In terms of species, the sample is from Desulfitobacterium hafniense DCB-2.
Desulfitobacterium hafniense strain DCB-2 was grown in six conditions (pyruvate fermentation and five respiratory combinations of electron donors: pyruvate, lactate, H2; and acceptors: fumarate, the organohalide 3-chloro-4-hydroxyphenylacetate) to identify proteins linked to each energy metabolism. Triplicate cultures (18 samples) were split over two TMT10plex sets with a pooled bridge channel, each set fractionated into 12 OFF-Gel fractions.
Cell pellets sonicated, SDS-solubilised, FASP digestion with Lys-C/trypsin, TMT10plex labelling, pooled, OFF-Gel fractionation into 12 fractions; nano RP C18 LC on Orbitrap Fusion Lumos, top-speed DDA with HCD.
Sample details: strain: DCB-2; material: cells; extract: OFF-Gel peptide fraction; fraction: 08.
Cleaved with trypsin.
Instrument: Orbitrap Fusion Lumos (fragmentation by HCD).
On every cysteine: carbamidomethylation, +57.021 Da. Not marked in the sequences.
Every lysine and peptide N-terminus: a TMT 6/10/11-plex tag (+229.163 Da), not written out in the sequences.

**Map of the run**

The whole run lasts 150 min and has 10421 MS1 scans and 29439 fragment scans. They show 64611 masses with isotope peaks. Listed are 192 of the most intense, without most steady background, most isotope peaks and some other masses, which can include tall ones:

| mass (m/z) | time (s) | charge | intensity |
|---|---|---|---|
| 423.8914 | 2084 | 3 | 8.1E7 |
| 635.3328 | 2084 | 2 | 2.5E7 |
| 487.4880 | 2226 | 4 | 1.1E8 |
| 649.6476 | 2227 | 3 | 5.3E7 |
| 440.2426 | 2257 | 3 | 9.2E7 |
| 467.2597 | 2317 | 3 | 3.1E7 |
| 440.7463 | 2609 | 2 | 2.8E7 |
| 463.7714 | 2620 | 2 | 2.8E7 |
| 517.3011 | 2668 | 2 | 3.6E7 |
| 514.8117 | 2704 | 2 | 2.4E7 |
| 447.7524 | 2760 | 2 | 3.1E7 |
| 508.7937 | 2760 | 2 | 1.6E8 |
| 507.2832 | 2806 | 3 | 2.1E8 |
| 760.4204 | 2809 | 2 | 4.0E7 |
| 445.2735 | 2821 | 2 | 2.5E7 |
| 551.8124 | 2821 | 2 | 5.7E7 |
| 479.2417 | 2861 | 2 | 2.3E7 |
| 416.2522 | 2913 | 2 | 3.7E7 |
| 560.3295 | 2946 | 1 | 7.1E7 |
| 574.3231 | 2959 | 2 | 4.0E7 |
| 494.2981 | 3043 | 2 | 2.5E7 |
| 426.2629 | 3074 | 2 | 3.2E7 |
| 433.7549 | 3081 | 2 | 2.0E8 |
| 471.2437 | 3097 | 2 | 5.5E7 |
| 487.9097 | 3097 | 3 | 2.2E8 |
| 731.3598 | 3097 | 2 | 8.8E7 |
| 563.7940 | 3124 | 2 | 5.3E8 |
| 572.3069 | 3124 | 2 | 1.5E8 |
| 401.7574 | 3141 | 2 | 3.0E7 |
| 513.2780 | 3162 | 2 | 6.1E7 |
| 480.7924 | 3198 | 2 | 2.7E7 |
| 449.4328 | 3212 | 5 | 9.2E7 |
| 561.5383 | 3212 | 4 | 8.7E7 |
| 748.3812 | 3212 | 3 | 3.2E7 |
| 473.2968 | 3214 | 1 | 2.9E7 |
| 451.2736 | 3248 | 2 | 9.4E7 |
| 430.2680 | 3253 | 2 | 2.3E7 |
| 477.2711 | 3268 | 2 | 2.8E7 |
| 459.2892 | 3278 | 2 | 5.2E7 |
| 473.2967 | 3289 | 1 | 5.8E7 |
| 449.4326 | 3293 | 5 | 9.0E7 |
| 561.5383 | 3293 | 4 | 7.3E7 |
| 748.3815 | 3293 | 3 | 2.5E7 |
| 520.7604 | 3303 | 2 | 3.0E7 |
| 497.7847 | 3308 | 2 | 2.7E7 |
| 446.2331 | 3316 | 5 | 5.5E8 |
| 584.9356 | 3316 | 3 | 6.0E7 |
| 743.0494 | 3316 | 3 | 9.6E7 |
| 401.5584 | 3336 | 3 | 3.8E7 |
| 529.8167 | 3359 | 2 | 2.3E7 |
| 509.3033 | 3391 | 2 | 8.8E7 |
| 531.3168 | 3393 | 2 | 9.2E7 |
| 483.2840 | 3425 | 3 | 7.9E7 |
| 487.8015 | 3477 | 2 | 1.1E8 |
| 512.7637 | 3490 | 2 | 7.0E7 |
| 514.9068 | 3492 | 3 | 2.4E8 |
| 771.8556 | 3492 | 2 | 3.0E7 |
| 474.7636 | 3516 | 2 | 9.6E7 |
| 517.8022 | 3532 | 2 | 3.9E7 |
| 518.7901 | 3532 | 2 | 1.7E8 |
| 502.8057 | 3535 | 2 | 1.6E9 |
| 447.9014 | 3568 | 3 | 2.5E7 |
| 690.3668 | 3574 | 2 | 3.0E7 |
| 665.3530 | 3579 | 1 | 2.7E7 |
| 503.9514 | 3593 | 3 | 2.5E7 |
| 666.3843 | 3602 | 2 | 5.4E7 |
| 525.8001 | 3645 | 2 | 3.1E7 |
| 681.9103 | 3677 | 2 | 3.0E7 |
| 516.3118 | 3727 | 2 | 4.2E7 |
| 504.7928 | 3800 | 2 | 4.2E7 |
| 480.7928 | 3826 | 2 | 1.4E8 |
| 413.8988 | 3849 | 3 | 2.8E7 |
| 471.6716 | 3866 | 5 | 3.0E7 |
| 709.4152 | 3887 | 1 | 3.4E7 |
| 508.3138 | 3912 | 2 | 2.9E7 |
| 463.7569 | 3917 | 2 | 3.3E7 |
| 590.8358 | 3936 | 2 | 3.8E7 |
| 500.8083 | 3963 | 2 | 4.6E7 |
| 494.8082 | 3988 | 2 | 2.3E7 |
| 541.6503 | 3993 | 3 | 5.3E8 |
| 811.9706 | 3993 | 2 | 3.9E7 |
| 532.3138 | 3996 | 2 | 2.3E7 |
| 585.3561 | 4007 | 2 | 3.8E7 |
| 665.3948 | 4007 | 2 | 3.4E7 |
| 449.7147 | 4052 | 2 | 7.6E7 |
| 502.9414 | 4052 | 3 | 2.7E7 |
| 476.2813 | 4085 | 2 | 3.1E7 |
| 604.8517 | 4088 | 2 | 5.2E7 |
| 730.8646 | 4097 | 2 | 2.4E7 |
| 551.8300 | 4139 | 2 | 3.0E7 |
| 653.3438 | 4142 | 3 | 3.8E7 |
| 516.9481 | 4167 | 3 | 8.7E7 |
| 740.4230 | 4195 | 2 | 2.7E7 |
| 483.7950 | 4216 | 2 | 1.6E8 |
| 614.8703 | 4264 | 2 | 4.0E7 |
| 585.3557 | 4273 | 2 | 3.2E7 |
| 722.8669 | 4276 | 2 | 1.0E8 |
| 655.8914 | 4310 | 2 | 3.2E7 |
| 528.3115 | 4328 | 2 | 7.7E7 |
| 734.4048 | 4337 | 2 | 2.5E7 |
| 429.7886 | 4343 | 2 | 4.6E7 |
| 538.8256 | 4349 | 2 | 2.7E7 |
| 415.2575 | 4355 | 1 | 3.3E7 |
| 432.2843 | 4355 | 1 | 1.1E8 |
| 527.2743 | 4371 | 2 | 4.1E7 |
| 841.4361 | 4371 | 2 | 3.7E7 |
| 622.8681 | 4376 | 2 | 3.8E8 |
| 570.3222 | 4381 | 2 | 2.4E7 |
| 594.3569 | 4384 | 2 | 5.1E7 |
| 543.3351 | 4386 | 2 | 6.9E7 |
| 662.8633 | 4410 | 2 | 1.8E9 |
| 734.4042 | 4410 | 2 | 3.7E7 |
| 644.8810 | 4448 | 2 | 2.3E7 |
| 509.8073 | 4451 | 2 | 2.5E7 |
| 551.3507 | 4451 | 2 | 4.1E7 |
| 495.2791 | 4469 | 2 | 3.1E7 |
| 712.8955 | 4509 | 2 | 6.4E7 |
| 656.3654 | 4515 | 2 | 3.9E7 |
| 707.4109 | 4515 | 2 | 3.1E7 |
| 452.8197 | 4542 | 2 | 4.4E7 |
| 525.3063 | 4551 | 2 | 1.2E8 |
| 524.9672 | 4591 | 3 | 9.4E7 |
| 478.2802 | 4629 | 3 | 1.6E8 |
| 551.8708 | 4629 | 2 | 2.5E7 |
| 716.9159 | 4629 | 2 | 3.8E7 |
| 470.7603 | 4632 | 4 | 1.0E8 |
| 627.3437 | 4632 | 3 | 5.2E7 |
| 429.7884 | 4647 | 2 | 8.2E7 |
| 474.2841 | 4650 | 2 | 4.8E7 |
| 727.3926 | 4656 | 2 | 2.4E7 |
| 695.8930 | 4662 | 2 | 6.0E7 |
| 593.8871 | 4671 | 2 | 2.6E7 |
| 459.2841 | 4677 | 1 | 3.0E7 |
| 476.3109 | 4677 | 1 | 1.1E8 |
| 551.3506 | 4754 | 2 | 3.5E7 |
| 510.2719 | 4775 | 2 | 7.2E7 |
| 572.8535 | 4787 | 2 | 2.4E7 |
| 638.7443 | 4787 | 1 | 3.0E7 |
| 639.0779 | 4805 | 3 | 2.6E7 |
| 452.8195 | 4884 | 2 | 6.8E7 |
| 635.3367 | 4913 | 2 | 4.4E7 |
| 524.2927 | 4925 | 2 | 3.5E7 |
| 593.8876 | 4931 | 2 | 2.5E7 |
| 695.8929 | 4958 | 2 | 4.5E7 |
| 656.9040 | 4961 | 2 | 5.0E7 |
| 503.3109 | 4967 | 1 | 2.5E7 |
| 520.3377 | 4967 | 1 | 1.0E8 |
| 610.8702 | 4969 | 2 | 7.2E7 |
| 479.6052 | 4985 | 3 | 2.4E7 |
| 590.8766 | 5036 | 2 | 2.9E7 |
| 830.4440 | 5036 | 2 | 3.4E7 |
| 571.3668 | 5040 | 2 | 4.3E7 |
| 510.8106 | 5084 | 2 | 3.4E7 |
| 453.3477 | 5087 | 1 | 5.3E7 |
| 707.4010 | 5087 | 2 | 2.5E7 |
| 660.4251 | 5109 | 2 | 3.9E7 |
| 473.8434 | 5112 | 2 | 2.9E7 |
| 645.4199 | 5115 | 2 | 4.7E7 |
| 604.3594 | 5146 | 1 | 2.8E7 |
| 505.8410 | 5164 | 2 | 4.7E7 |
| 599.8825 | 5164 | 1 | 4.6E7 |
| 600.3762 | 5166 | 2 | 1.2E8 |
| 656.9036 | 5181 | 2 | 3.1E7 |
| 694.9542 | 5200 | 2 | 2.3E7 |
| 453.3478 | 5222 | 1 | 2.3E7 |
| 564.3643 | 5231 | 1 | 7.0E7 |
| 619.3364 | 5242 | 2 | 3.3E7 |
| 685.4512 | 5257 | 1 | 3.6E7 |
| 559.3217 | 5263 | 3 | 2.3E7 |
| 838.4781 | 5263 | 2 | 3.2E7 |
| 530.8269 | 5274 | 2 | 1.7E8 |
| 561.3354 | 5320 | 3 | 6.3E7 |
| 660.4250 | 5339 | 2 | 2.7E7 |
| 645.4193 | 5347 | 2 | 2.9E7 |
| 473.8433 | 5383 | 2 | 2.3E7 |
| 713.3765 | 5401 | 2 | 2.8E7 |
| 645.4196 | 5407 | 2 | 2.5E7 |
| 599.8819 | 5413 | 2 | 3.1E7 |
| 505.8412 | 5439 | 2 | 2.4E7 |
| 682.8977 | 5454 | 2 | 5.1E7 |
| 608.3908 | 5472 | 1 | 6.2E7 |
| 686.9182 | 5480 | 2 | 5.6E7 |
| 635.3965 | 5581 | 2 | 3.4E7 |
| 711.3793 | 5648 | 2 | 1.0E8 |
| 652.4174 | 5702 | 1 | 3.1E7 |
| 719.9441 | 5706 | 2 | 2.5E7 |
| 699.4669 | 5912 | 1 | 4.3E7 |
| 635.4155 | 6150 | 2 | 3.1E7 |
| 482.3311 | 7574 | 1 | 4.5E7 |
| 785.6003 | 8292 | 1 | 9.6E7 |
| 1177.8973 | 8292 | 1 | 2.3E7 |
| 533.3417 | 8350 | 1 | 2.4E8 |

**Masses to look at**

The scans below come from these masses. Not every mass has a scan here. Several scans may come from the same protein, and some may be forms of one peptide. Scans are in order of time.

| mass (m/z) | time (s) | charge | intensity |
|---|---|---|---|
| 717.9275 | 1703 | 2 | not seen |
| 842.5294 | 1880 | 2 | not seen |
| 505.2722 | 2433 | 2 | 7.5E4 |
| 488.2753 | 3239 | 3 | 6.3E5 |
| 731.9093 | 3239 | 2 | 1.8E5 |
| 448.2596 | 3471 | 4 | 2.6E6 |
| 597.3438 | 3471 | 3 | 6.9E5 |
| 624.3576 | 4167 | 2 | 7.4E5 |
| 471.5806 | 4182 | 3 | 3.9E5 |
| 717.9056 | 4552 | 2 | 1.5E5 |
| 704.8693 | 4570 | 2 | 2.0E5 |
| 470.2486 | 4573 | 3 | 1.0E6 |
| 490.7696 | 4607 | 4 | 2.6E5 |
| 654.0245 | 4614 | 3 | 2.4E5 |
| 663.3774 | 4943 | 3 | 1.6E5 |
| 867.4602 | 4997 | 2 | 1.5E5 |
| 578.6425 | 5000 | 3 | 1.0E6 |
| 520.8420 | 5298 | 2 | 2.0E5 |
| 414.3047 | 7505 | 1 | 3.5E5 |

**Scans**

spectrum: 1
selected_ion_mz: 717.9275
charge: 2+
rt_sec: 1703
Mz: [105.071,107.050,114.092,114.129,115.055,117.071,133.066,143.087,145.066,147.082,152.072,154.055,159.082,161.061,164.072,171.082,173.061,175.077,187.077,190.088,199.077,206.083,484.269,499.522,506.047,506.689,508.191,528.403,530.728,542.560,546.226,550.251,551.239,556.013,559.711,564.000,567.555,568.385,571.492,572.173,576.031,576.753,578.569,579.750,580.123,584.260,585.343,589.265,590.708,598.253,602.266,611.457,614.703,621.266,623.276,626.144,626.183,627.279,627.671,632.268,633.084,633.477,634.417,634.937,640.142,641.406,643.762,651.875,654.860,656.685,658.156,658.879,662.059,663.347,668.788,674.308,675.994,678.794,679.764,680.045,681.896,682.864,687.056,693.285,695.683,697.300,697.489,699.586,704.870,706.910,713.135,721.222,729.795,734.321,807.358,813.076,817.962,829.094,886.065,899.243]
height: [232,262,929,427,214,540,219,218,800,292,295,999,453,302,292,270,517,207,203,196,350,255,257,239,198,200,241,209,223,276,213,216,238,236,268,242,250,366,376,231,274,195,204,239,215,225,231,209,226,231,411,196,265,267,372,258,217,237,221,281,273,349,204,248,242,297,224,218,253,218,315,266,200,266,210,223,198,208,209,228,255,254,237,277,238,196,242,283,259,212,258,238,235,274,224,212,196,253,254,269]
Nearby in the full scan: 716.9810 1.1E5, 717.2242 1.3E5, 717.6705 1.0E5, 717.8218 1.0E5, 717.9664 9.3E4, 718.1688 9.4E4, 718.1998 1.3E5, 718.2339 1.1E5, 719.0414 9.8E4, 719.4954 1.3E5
Plausible peptides: unassigned

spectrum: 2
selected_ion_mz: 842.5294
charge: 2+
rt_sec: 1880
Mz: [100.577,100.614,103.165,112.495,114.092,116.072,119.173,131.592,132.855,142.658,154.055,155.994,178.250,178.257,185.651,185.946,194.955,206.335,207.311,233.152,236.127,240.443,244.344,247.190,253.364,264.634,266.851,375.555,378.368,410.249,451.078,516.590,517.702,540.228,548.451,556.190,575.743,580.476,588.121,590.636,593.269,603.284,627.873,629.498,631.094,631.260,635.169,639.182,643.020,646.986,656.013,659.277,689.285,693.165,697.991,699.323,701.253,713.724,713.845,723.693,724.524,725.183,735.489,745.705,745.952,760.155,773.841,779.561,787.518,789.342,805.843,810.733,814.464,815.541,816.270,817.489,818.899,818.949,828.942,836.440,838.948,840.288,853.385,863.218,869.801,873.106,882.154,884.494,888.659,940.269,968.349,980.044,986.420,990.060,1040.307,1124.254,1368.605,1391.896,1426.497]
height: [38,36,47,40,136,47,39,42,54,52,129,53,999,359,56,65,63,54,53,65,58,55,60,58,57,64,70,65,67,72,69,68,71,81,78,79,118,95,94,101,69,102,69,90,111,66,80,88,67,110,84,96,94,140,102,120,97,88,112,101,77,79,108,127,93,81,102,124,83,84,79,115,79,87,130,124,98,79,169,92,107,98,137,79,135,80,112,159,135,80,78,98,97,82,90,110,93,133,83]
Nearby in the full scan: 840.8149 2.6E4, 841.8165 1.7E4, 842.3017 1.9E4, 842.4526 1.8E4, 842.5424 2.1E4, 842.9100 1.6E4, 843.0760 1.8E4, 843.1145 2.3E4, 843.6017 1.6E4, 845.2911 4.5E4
Plausible peptides: none found

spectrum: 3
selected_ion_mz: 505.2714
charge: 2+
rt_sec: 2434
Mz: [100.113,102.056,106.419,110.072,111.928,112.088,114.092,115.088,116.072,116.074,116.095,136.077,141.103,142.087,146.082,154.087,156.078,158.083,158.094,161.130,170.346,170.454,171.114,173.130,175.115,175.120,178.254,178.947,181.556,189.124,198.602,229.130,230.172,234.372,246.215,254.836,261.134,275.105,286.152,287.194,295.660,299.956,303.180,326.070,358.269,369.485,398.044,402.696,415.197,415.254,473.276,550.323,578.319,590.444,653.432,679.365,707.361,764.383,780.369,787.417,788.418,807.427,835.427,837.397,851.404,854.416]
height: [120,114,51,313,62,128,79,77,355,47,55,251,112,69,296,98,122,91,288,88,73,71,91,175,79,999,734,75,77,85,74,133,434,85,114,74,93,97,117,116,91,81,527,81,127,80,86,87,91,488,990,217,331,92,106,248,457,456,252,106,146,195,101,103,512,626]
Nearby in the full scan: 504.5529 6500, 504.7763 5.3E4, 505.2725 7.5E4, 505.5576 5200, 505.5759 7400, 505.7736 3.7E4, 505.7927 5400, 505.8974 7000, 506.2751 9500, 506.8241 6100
Plausible peptides:
1. GQYEGAR, 0.95
From: Polar amino acid ABC transporter, inner membrane subunit (Dhaf_4549, B8FWQ2)
Peak assignments: {"175.120": "y_1", "303.180": "y_3", "415.254": "b_2", "707.361": "b_4", "764.383": "b_5", "230.172": "whole tag", "578.319": "b_3", "158.094": "y_1-17", "136.077": "imm. Y", "679.365": "a_4", "550.323": "a_3", "807.427": "a_6", "229.130": "y_2-17", "112.088": "imm. R-17", "286.152": "y_3-17", "287.194": "b_1", "102.056": "imm. E", "835.427": "b_6", "415.197": "y_4-17"}

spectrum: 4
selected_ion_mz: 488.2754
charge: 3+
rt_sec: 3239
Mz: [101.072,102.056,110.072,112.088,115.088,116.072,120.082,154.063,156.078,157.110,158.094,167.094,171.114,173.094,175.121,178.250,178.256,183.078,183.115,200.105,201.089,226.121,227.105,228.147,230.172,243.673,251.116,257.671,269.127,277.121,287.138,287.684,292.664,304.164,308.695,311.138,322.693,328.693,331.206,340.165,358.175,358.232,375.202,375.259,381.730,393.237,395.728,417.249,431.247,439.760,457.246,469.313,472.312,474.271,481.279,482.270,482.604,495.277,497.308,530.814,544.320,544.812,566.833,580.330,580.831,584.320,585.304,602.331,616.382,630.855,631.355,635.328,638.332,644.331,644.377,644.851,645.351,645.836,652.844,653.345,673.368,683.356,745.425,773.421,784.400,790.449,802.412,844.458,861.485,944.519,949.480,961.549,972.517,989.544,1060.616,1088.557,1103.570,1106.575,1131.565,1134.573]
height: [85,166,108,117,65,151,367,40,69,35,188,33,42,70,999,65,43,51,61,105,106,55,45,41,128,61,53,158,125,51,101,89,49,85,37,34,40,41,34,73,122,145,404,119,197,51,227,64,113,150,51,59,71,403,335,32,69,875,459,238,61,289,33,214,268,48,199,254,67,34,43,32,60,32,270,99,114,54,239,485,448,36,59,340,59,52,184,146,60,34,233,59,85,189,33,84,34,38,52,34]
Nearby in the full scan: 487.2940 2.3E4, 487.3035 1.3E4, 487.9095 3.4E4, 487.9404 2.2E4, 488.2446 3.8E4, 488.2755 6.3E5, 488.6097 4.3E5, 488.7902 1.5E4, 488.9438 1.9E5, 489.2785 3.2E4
Plausible peptides:
1. QRFEAQVAER, 0.99
From: Lysine--tRNA ligase (lysS, B8FZE8)
Peak assignments: {"175.121": "y_1", "495.277": "b_6^2", "497.308": "b_2-17", "673.368": "y_6", "375.202": "y_3", "474.271": "y_4", "120.082": "imm. F", "773.421": "b_4-17", "544.812": "b_7^2", "644.377": "b_3-17", "580.831": "b_8^2 iso1", "602.331": "y_5", "949.480": "y_8", "395.728": "b_4^2", "580.330": "b_8^2", "585.304": "y_5-17", "989.544": "b_6", "158.094": "y_1-17", "802.412": "y_7", "102.056": "imm. E", "257.671": "b_2^2", "844.458": "b_5-17", "358.232": "b_1", "230.172": "whole tag", "358.175": "y_3-17", "112.088": "imm. R-17", "645.351": "b_9^2 iso1", "431.247": "b_5^2", "201.089": "internal-EA", "200.105": "internal-AQ", "287.138": "y_2-17", "644.851": "b_9^2", "972.517": "b_6-17", "101.072": "imm. Q", "304.164": "y_2", "1088.557": "y_9-17", "173.094": "internal-EA-28", "482.604": "precursor-17^3", "861.485": "b_5", "784.400": "y_7-18", "961.549": "a_6", "790.449": "b_4", "277.121": "internal-FE", "183.078": "internal-EA-18", "457.246": "y_4-17", "292.664": "y_5-18^2", "584.320": "y_5-18", "171.114": "internal-VA", "322.693": "b_3-17^2", "157.110": "y_1-18", "331.206": "b_3^2", "482.270": "precursor-18^3"}

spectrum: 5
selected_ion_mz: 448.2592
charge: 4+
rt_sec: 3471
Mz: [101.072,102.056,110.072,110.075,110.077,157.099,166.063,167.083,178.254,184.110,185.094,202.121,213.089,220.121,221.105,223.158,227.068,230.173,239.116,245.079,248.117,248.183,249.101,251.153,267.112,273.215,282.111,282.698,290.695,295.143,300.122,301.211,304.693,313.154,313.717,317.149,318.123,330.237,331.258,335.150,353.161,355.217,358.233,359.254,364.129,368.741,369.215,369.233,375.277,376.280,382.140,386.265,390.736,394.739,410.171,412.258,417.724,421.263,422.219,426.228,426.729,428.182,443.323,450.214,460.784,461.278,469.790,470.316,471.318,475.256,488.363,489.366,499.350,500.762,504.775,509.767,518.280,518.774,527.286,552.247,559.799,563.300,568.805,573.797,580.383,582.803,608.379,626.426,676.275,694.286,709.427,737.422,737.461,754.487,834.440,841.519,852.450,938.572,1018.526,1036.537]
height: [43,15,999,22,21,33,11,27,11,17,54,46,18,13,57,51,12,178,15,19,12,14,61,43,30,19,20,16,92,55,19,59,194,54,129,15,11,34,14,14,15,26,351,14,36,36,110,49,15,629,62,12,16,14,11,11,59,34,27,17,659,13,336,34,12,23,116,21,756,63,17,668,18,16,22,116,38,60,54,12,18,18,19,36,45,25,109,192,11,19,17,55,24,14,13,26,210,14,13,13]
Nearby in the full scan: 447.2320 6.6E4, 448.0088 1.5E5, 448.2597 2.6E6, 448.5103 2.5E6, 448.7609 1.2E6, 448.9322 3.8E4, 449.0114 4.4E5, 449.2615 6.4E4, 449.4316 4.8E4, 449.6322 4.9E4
Plausible peptides:
1. AGLHEDPSQHLK, 0.99
From: GTP cyclohydrolase 1 (folE, B8FYT0)
Peak assignments: {"110.072": "imm. H", "471.318": "b_3", "489.366": "y_2", "426.729": "b_6^2", "376.280": "y_1", "358.233": "b_2", "443.323": "a_3", "852.450": "b_6", "304.693": "b_4^2", "626.426": "y_3", "230.173": "whole tag", "313.717": "y_3^2", "509.767": "b_8-18^2", "469.790": "y_6^2", "369.215": "b_5^2", "608.379": "b_4", "475.256": "b_7^2", "382.140": "internal-HED", "249.101": "internal-HE-18", "518.774": "b_8^2", "417.724": "b_6-18^2", "301.211": "b_1", "737.422": "b_5", "295.143": "internal-PSQ-18", "313.154": "internal-PSQ", "185.094": "internal-PS", "223.158": "internal-LH-28", "369.233": "y_4-17^2", "580.383": "a_4", "251.153": "internal-LH", "101.072": "imm. Q", "573.797": "b_9-18^2", "364.129": "internal-HED-18", "330.237": "a_2", "421.263": "y_5^2", "450.214": "internal-PSQH", "157.099": "internal-PS-28", "267.112": "internal-HE", "167.083": "internal-PS-18", "841.519": "y_5", "582.803": "b_9^2", "737.461": "y_4-17", "461.278": "y_6-17^2", "282.111": "internal-DPS-18", "273.215": "a_1", "300.122": "internal-DPS", "245.079": "internal-ED", "213.089": "internal-DP", "563.300": "internal-PSQHL", "709.427": "a_5", "102.056": "imm. E", "353.161": "internal-SQH", "239.116": "internal-HE-28", "938.572": "y_6", "359.254": "y_1-17", "754.487": "y_4", "335.150": "internal-SQH-18", "834.440": "b_6-18", "1018.526": "b_8-18", "428.182": "internal-DPSQ", "1036.537": "b_8", "460.784": "y_6-18^2", "227.068": "internal-ED-18", "412.258": "y_5-18^2"}

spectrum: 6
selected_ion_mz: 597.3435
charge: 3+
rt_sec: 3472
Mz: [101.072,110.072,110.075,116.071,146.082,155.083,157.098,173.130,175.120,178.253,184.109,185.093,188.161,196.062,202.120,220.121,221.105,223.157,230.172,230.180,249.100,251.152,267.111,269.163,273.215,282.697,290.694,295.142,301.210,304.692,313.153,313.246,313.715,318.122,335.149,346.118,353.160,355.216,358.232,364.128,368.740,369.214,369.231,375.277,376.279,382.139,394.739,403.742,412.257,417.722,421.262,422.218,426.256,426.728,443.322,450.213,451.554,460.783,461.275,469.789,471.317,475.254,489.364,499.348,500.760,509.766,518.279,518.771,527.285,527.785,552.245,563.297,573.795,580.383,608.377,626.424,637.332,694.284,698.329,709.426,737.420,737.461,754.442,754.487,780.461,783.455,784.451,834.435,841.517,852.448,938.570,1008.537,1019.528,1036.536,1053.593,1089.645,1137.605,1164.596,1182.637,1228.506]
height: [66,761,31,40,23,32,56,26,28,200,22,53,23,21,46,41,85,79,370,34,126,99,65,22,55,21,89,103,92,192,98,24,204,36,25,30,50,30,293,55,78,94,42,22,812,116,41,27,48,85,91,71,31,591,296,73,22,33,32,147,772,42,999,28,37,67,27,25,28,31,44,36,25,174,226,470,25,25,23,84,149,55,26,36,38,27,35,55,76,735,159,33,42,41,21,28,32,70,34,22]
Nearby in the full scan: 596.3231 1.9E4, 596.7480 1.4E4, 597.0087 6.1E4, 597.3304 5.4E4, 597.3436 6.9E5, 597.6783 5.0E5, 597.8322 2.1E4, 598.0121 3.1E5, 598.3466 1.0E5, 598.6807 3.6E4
Same neutral mass as scan 5, in a different charge state and at about the same time. The peaks in common include that scan's y_2, y_3, y_3^2, y_4, y_5, y_5^2, y_6 and y_6^2.
Plausible peptides:
1. AGLHEDPSQHLK, 0.99
From: GTP cyclohydrolase 1 (folE, B8FYT0)
Peak assignments: {"489.364": "y_2", "376.279": "y_1", "471.317": "b_3", "110.072": "imm. H", "852.448": "b_6", "426.728": "b_6^2", "626.424": "y_3", "230.172": "whole tag", "443.322": "a_3", "358.232": "b_2", "608.377": "b_4", "313.715": "y_3^2", "304.692": "b_4^2", "580.383": "a_4", "938.570": "y_6", "737.420": "b_5", "469.789": "y_6^2", "249.100": "internal-HE-18", "382.139": "internal-HED", "295.142": "internal-PSQ-18", "251.152": "internal-LH", "313.153": "internal-PSQ", "369.214": "b_5^2", "301.210": "b_1", "421.262": "y_5^2", "417.722": "b_6-18^2", "709.426": "a_5", "223.157": "internal-LH-28", "841.517": "y_5", "450.213": "internal-PSQH", "1164.596": "b_9", "509.766": "b_8-18^2", "101.072": "imm. Q", "267.111": "internal-HE", "157.098": "internal-PS-28", "834.435": "b_6-18", "273.215": "a_1", "364.128": "internal-HED-18", "737.461": "y_4-17", "185.093": "internal-PS", "353.160": "internal-SQH", "412.257": "y_5-18^2", "369.231": "y_4-17^2", "475.254": "b_7^2", "1036.536": "b_8", "563.297": "internal-PSQHL", "754.487": "y_4", "1182.637": "y_8", "1008.537": "a_8", "460.783": "y_6-18^2", "461.275": "y_6-17^2", "335.149": "internal-SQH-18", "518.771": "b_8^2", "573.795": "b_9-18^2", "1053.593": "y_7"}

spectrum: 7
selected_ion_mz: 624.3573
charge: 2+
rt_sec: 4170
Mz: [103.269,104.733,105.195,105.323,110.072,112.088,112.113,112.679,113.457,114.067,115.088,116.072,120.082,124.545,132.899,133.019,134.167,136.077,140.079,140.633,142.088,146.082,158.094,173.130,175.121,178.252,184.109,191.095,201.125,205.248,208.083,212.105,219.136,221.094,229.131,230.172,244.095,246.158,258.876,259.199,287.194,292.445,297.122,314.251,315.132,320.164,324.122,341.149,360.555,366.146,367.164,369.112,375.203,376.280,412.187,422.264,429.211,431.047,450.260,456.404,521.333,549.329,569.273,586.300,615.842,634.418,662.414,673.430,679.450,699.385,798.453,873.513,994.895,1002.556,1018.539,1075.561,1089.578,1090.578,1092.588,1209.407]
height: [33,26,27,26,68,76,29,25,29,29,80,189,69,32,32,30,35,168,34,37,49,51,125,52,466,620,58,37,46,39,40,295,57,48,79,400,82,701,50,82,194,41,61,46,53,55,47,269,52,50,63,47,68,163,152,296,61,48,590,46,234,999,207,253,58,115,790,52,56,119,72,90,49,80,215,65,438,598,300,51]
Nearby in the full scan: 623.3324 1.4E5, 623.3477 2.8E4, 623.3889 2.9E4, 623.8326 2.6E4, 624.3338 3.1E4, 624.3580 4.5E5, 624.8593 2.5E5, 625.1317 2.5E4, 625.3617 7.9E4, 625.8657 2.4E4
Plausible peptides:
1. GYVIPNEAR, 0.99
From: Polyamine aminopropyltransferase (speE, B8FZR1)
Peak assignments: {"549.329": "b_3", "662.414": "b_4", "246.158": "y_2", "450.260": "b_2", "175.121": "y_1", "230.172": "whole tag", "422.264": "a_2", "212.105": "internal-PN", "341.149": "internal-PNE", "586.300": "y_5", "521.333": "a_3", "569.273": "y_5-17", "287.194": "b_1", "136.077": "imm. Y", "412.187": "internal-PNEA", "158.094": "y_1-17", "699.385": "y_6", "634.418": "a_4", "873.513": "b_6", "259.199": "a_1", "244.095": "internal-NE", "1002.556": "b_7", "229.131": "y_2-17", "112.088": "imm. R-17", "798.453": "y_7", "375.203": "y_3", "297.122": "internal-NEA-18", "184.109": "internal-PN-28", "615.842": "precursor-17^2", "315.132": "internal-NEA"}

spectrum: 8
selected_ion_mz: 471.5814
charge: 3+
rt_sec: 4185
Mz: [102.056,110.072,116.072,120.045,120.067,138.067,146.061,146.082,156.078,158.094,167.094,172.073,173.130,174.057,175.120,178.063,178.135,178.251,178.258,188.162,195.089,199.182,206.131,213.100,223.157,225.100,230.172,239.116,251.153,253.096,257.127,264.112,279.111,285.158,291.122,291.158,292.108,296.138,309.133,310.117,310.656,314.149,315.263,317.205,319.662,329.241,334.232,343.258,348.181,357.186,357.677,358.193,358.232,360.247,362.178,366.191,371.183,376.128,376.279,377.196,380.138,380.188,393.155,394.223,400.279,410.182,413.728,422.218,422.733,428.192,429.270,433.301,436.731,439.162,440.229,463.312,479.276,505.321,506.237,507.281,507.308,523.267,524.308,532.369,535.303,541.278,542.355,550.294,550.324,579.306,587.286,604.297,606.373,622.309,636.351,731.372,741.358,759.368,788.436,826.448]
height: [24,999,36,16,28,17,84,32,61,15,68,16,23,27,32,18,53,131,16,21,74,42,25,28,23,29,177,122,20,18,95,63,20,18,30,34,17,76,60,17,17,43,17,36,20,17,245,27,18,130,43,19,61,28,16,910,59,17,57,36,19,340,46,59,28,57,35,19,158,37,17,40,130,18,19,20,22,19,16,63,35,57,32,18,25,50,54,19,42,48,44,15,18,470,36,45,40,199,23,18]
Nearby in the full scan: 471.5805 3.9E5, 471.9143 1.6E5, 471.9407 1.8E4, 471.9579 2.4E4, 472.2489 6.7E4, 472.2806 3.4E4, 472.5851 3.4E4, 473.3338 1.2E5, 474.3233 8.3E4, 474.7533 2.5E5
Plausible peptides:
1. SW(+3.99)DHLINGHT, 0.90
From: AAA ATPase (Dhaf_2031, B8FRF3)
Peak assignments: {"110.072": "imm. H", "622.309": "b_3", "380.188": "b_4^2", "759.368": "b_4", "230.172": "whole tag", "436.731": "b_5^2", "239.116": "y_2-18", "257.127": "y_2", "296.138": "y_3-18", "195.089": "internal-GH", "167.094": "internal-GH-28", "507.281": "b_2", "309.133": "internal-NGH", "371.183": "b_4-18^2", "410.182": "y_4-18", "523.267": "y_5-18", "541.278": "y_5", "731.372": "a_4", "314.149": "y_3", "741.358": "b_4-18", "428.192": "y_4", "317.205": "b_1", "636.351": "y_6-18", "225.100": "internal-DH-28", "120.067": "y_1", "102.056": "y_1-18", "223.157": "internal-HL-28", "251.153": "internal-HL", "422.218": "internal-INGH", "550.294": "b_7^2", "285.158": "internal-ING", "253.096": "internal-DH", "172.073": "internal-NG", "604.297": "b_3-18"}

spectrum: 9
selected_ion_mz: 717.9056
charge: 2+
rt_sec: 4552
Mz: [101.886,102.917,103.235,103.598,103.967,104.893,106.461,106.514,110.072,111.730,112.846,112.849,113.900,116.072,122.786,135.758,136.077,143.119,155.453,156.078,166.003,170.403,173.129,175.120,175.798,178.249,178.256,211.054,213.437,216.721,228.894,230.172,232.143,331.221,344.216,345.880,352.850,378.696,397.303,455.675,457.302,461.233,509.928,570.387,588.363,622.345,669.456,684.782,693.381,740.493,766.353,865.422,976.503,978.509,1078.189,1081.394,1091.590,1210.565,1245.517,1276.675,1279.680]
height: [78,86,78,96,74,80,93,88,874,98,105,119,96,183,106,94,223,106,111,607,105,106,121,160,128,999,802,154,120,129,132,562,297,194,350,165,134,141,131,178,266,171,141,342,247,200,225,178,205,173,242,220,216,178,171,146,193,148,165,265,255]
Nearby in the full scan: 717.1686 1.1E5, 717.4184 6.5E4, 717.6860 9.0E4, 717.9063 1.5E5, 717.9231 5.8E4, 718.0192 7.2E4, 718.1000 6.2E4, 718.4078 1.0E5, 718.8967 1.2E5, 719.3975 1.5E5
Plausible peptides:
1. NLIVANGYEGR, 0.99
From: site-specific DNA-methyltransferase (adenine-specific) (Dhaf_0632, B8FV52)
Peak assignments: {"230.172": "whole tag", "344.216": "b_1", "570.387": "b_3", "232.143": "y_2", "457.302": "b_2", "766.353": "y_7", "669.456": "b_4", "136.077": "imm. Y", "865.422": "y_8", "1091.590": "y_10", "978.509": "y_9", "740.493": "b_5", "175.120": "y_1"}

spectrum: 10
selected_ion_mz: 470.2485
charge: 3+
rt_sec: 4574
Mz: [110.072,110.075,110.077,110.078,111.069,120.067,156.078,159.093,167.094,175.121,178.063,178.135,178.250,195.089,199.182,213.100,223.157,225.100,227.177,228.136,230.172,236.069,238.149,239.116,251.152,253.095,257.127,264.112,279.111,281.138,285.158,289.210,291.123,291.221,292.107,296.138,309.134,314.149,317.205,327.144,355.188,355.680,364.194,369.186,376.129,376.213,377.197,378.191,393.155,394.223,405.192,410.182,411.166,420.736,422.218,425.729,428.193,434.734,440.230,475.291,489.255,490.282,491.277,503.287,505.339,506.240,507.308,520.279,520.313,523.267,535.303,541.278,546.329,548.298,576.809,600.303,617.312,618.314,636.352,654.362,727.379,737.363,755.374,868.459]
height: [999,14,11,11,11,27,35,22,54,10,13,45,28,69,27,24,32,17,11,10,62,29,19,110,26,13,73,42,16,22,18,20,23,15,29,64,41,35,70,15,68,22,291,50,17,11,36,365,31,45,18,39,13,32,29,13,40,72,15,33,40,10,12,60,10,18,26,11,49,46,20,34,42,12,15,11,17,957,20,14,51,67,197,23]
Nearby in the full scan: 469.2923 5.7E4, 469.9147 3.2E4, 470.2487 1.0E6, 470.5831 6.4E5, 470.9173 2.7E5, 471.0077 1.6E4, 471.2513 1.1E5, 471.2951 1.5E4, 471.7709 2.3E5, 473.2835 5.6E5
Compared with scan 8, this peptide measures about 4.00 Da lighter. Recurring here: scan 8's b_1, y_1, y_2, y_3, y_4 and y_5. Shifted by that mass, divided by the ion's charge: scan 8's b_2 to 503.287, b_3 to 618.314, b_4 to 755.374, b_4^2 to 378.191, b_5^2 to 434.734.
Plausible peptides:
1. SWDHLINGHT, 0.99
From: AAA ATPase (Dhaf_2031, B8FRF3)
Peak assignments: {"110.072": "imm. H", "618.314": "b_3", "378.191": "b_4^2", "755.374": "b_4", "239.116": "y_2-18", "257.127": "y_2", "434.734": "b_5^2", "317.205": "b_1", "195.089": "internal-GH", "737.363": "b_4-18", "296.138": "y_3-18", "230.172": "whole tag", "503.287": "b_2", "167.094": "internal-GH-28", "727.379": "a_4", "369.186": "b_4-18^2", "523.267": "y_5-18", "309.134": "internal-NGH", "428.193": "y_4", "410.182": "y_4-18", "314.149": "y_3", "541.278": "y_5", "475.291": "a_2", "223.157": "internal-HL-28", "422.218": "internal-INGH", "199.182": "internal-LI-28", "120.067": "y_1", "251.152": "internal-HL", "868.459": "b_5", "159.093": "imm. W", "289.210": "a_1", "636.352": "y_6-18", "285.158": "internal-ING", "225.100": "internal-DH-28", "576.809": "b_8^2", "654.362": "y_6", "425.729": "b_5-18^2", "253.095": "internal-DH", "411.166": "y_4-17", "548.298": "b_7^2", "491.277": "b_6^2", "227.177": "internal-LI", "600.303": "b_3-18", "228.136": "internal-IN"}

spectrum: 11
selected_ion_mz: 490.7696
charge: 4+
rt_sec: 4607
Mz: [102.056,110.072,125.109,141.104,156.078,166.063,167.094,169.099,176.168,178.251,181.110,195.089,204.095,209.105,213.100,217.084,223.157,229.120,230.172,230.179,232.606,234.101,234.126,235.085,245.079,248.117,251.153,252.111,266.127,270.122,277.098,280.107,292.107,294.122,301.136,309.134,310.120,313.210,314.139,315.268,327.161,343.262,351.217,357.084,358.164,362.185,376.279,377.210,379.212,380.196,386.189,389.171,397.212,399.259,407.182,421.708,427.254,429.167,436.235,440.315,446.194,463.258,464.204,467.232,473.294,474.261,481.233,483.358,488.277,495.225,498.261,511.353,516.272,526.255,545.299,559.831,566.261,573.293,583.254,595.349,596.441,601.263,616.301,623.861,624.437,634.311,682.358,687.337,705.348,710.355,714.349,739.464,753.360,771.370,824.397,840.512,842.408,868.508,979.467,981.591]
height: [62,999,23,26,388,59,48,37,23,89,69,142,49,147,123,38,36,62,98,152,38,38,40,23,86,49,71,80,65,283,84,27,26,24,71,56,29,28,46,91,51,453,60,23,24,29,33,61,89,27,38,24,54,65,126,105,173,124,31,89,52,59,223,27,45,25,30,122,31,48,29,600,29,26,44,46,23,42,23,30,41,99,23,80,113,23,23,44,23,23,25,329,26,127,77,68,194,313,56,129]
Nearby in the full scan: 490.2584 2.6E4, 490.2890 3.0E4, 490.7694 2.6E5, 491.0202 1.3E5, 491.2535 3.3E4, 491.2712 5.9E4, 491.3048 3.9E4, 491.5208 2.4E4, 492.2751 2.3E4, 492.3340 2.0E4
Plausible peptides:
1. LPALDEIHAGLHGHGGH, 0.99
From: Dinitrogenase iron-molybdenum cofactor biosynthesis protein (Dhaf_1982, B8FRA7)
Peak assignments: {"110.072": "imm. H", "511.353": "b_3", "343.262": "b_1", "156.078": "y_1", "739.464": "b_5", "868.508": "b_6", "270.122": "y_3", "464.204": "y_5", "842.408": "y_9", "209.105": "internal-HA", "195.089": "y_2-18", "981.591": "b_7", "771.370": "y_8", "407.182": "y_4", "213.100": "y_2", "483.358": "a_3", "624.437": "b_4", "421.708": "y_9^2", "601.263": "y_6", "230.172": "whole tag", "379.212": "internal-IHAG", "440.315": "b_2", "245.079": "internal-DE", "252.111": "y_3-18", "623.861": "b_10^2", "301.136": "y_6^2", "251.153": "internal-IH", "181.110": "internal-HA-28", "840.512": "a_6", "266.127": "internal-HAG", "102.056": "imm. E", "229.120": "internal-LD", "309.134": "internal-GHGG", "979.467": "y_10", "397.212": "internal-PALD", "327.161": "y_10^3", "204.095": "y_4^2", "495.225": "internal-DEIH", "559.831": "b_8^2", "596.441": "a_4", "217.084": "internal-DE-28", "232.606": "y_5^2", "386.189": "y_8^2", "169.099": "internal-PA", "223.157": "internal-IH-28", "595.349": "b_9^2", "362.185": "internal-EIH-18", "380.196": "internal-EIH", "141.104": "internal-PA-28", "526.255": "internal-PALDE", "714.349": "y_7", "358.164": "internal-LDE", "389.171": "y_4-18"}

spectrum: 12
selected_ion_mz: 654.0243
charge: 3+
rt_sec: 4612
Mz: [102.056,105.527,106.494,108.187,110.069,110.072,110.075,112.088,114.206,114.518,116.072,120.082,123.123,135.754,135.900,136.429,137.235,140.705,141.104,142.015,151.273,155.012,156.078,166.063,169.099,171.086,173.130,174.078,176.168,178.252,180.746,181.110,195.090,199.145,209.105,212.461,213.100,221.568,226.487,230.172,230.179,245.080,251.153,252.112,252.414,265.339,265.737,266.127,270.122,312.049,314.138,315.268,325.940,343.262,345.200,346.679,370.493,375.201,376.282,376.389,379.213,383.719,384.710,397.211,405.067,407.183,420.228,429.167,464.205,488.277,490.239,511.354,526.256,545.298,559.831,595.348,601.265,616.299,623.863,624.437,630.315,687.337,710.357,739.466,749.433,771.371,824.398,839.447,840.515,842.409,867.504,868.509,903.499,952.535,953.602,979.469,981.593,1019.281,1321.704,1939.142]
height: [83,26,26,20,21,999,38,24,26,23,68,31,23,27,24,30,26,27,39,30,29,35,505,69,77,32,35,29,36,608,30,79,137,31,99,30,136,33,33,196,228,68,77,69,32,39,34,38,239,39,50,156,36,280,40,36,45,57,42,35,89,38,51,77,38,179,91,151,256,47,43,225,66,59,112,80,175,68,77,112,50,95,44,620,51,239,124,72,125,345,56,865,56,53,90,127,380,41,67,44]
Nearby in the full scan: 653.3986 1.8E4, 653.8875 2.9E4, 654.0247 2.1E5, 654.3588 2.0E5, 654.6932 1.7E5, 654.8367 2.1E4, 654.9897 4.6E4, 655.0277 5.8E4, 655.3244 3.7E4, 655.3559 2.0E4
The same neutral mass as scan 11, in a different charge state and at about the same time. Recurring here: scan 11's y_2, y_3, y_4, y_5, y_6, y_8, y_9 and y_10.
Plausible peptides:
1. LPALDEIHAGLHGHGGH, 0.99
From: Dinitrogenase iron-molybdenum cofactor biosynthesis protein (Dhaf_1982, B8FRA7)
Peak assignments: {"110.072": "imm. H", "868.509": "b_6", "739.466": "b_5", "156.078": "y_1", "981.593": "b_7", "842.409": "y_9", "464.205": "y_5", "771.371": "y_8", "270.122": "y_3", "511.354": "b_3", "230.172": "whole tag", "407.183": "y_4", "601.265": "y_6", "195.090": "y_2-18", "213.100": "y_2", "979.469": "y_10", "840.515": "a_6", "559.831": "b_8^2", "624.437": "b_4", "209.105": "internal-HA", "953.602": "a_7", "379.213": "internal-IHAG", "102.056": "imm. E", "595.348": "b_9^2", "181.110": "internal-HA-28", "623.863": "b_10^2", "251.153": "internal-IH", "169.099": "internal-PA", "397.211": "internal-PALD", "252.112": "y_3-18", "245.080": "internal-DE", "526.256": "internal-PALDE", "490.239": "y_10^2", "141.104": "internal-PA-28", "266.127": "internal-HAG"}

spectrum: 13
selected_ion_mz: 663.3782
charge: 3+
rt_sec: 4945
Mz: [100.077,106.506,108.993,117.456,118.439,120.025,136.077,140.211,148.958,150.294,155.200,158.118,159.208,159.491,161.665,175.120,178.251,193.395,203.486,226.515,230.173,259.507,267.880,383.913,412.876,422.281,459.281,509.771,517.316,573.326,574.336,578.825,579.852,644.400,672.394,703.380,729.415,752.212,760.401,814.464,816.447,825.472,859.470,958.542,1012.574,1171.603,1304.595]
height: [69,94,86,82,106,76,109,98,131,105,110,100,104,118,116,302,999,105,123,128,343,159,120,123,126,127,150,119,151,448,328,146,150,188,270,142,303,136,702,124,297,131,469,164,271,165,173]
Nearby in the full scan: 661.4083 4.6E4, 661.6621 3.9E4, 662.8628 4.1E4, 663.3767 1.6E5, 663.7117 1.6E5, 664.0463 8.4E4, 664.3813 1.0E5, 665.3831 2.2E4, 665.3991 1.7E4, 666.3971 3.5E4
Plausible peptides:
1. TQNVGSLTVVGEGQTLR, 0.99
From: Helix-turn-helix type 11 domain protein (Dhaf_4253, B8FUI9)
Peak assignments: {"760.401": "y_7", "859.470": "y_8", "573.326": "b_3", "230.173": "whole tag", "574.336": "y_5", "729.415": "b_5", "175.120": "y_1", "816.447": "b_6", "1012.574": "b_8-18", "672.394": "b_4", "644.400": "a_4", "958.542": "y_9", "517.316": "y_4", "459.281": "b_2", "703.380": "y_6"}

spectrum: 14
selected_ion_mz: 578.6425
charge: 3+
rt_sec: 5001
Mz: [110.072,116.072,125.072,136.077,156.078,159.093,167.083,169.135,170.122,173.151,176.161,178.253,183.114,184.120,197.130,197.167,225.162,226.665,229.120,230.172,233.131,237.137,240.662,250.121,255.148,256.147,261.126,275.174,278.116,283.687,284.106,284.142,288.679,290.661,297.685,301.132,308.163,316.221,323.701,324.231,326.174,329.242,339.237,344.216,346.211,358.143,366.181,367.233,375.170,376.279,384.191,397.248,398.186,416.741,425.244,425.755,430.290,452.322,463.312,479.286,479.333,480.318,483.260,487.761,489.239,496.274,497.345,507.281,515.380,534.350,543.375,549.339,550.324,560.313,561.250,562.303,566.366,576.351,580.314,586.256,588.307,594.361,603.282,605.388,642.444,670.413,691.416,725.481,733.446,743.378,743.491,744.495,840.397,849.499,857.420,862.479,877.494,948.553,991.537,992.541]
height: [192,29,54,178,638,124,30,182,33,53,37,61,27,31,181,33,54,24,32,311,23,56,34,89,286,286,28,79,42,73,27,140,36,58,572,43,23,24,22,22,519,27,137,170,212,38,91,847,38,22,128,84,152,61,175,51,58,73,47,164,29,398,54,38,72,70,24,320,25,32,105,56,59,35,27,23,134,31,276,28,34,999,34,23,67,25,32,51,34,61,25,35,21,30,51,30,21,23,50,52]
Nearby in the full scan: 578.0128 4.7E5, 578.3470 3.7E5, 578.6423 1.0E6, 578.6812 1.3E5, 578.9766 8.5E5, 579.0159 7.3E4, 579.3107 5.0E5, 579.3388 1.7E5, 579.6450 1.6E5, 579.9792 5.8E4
Plausible peptides:
1. HINPWNYPVEVH, 0.99
From: Nitrate reductase gamma subunit (Dhaf_0256, B8G0Q5)
Peak assignments: {"594.361": "b_3", "367.233": "b_1", "156.078": "y_1", "297.685": "b_3^2", "326.174": "internal-PVE", "480.318": "b_2", "230.172": "whole tag", "255.148": "y_2", "256.147": "internal-PW-28", "580.314": "y_5", "346.211": "b_4^2", "110.072": "imm. H", "169.135": "internal-PV-28", "197.130": "internal-PV", "136.077": "imm. Y", "425.244": "internal-PVEV", "398.186": "internal-NPW", "284.142": "internal-PW", "339.237": "a_1", "566.366": "a_3", "384.191": "y_3", "159.093": "imm. W", "366.181": "y_3-18", "250.121": "internal-NY-28", "452.322": "a_2", "489.239": "internal-YPVE", "496.274": "b_6^2", "743.378": "y_6", "290.661": "y_5^2", "237.137": "y_2-18", "483.260": "y_4", "992.541": "b_6 iso1", "857.420": "y_7", "991.537": "b_6", "301.132": "internal-WN", "278.116": "internal-NY", "375.170": "internal-NYP", "487.761": "b_6-17^2", "288.679": "b_3-18^2", "240.662": "b_2^2", "229.120": "internal-VE", "691.416": "b_4", "184.120": "b_1^2", "576.351": "b_3-18", "849.499": "a_5", "261.126": "internal-YP", "561.250": "internal-PWNY", "233.131": "y_4-18^2", "308.163": "internal-PVE-18", "562.303": "y_5-18", "840.397": "y_7-17", "877.494": "b_5"}

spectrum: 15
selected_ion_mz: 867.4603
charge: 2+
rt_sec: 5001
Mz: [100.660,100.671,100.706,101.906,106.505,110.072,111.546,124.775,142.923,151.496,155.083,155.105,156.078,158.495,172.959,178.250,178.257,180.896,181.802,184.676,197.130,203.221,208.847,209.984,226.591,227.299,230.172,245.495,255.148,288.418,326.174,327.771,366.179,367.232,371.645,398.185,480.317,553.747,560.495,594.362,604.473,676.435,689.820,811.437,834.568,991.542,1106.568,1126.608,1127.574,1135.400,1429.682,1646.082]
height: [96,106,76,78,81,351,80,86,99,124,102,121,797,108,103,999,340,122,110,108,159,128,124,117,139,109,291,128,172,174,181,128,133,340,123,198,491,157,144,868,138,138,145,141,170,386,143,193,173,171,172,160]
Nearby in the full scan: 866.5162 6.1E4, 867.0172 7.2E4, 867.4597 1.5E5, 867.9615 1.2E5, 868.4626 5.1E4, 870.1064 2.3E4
Same neutral mass as scan 14, at another charge and at about the same time. The peaks in common include scan 14's b_1, b_2, b_3, b_6, y_1 and y_2.
Plausible peptides:
1. HINPWNYPVEVH, 0.99
From: Nitrate reductase gamma subunit (Dhaf_0256, B8G0Q5)
Peak assignments: {"594.362": "b_3", "156.078": "y_1", "480.317": "b_2", "991.542": "b_6", "110.072": "imm. H", "367.232": "b_1", "230.172": "whole tag", "398.185": "internal-NPW", "326.174": "internal-PVE", "255.148": "y_2", "366.179": "y_3-18"}

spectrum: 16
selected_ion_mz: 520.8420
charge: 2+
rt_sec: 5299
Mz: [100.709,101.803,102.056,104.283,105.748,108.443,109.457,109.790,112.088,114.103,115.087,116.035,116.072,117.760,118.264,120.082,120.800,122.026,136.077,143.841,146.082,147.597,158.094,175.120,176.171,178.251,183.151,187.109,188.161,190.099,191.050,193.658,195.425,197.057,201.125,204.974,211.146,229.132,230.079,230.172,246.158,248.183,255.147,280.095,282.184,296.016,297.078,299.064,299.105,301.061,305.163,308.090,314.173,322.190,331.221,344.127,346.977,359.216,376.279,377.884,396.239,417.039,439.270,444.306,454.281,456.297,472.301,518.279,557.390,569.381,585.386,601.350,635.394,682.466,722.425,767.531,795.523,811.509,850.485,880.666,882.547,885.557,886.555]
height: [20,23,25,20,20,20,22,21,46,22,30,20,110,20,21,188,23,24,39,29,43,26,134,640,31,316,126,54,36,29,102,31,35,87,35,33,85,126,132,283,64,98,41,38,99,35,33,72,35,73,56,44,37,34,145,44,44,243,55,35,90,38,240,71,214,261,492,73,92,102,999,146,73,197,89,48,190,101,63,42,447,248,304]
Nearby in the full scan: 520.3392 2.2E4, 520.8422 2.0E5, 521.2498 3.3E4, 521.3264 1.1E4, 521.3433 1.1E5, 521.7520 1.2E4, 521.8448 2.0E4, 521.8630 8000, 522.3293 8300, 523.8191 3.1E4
Plausible peptides:
1. ELLPLAR, 0.90
From: Hydroxymethylpyrimidine/phosphomethylpyrimidine kinase (Dhaf_2522, B8FUD6)
Peak assignments: {"585.386": "b_3", "175.120": "y_1", "472.301": "b_2", "230.172": "whole tag", "456.297": "y_4", "359.216": "b_1", "439.270": "y_4-17", "682.466": "y_6", "795.523": "b_5", "331.221": "a_1", "158.094": "y_1-17", "183.151": "internal-LP-28", "229.132": "y_2-17", "569.381": "y_5", "282.184": "internal-PLA", "557.390": "a_3", "211.146": "internal-LP", "444.306": "a_2", "246.158": "y_2", "767.531": "a_5", "112.088": "imm. R-17", "102.056": "imm. E"}

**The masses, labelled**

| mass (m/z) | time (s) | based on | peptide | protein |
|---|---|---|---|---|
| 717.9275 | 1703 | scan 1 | not assigned | - |
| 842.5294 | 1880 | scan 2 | not assigned | - |
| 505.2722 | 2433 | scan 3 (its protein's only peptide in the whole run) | GQYEGAR | Polar amino acid ABC transporter, inner membrane subunit (B8FWQ2) (rests on one peptide) |
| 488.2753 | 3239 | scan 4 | QRFEAQVAER | lysS |
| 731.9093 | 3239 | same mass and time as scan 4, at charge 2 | QRFEAQVAER | lysS |
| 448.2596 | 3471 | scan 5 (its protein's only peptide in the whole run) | AGLHEDPSQHLK | folE (rests on one peptide) |
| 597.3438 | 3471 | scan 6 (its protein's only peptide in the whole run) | AGLHEDPSQHLK | folE (rests on one peptide) |
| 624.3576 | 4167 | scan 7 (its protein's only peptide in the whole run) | GYVIPNEAR | speE (rests on one peptide) |
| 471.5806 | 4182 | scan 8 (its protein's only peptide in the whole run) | SW(+3.99)DHLINGHT | AAA ATPase (B8FRF3) (rests on one peptide) |
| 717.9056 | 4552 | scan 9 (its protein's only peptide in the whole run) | NLIVANGYEGR | site-specific DNA-methyltransferase (adenine-specific) (B8FV52) (rests on one peptide) |
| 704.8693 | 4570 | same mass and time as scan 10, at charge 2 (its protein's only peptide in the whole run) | SWDHLINGHT | AAA ATPase (B8FRF3) (rests on one peptide) |
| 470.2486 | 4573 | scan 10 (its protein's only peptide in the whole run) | SWDHLINGHT | AAA ATPase (B8FRF3) (rests on one peptide) |
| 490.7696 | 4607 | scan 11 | LPALDEIHAGLHGHGGH | Dinitrogenase iron-molybdenum cofactor biosynthesis protein (B8FRA7) |
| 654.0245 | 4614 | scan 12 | LPALDEIHAGLHGHGGH | Dinitrogenase iron-molybdenum cofactor biosynthesis protein (B8FRA7) |
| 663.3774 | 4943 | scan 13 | TQNVGSLTVVGEGQTLR | Helix-turn-helix type 11 domain protein (B8FUI9) |
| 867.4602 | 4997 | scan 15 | HINPWNYPVEVH | Nitrate reductase gamma subunit (B8G0Q5) |
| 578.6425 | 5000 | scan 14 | HINPWNYPVEVH | Nitrate reductase gamma subunit (B8G0Q5) |
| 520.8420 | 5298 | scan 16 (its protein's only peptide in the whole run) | ELLPLAR | Hydroxymethylpyrimidine/phosphomethylpyrimidine kinase (B8FUD6) (rests on one peptide) |
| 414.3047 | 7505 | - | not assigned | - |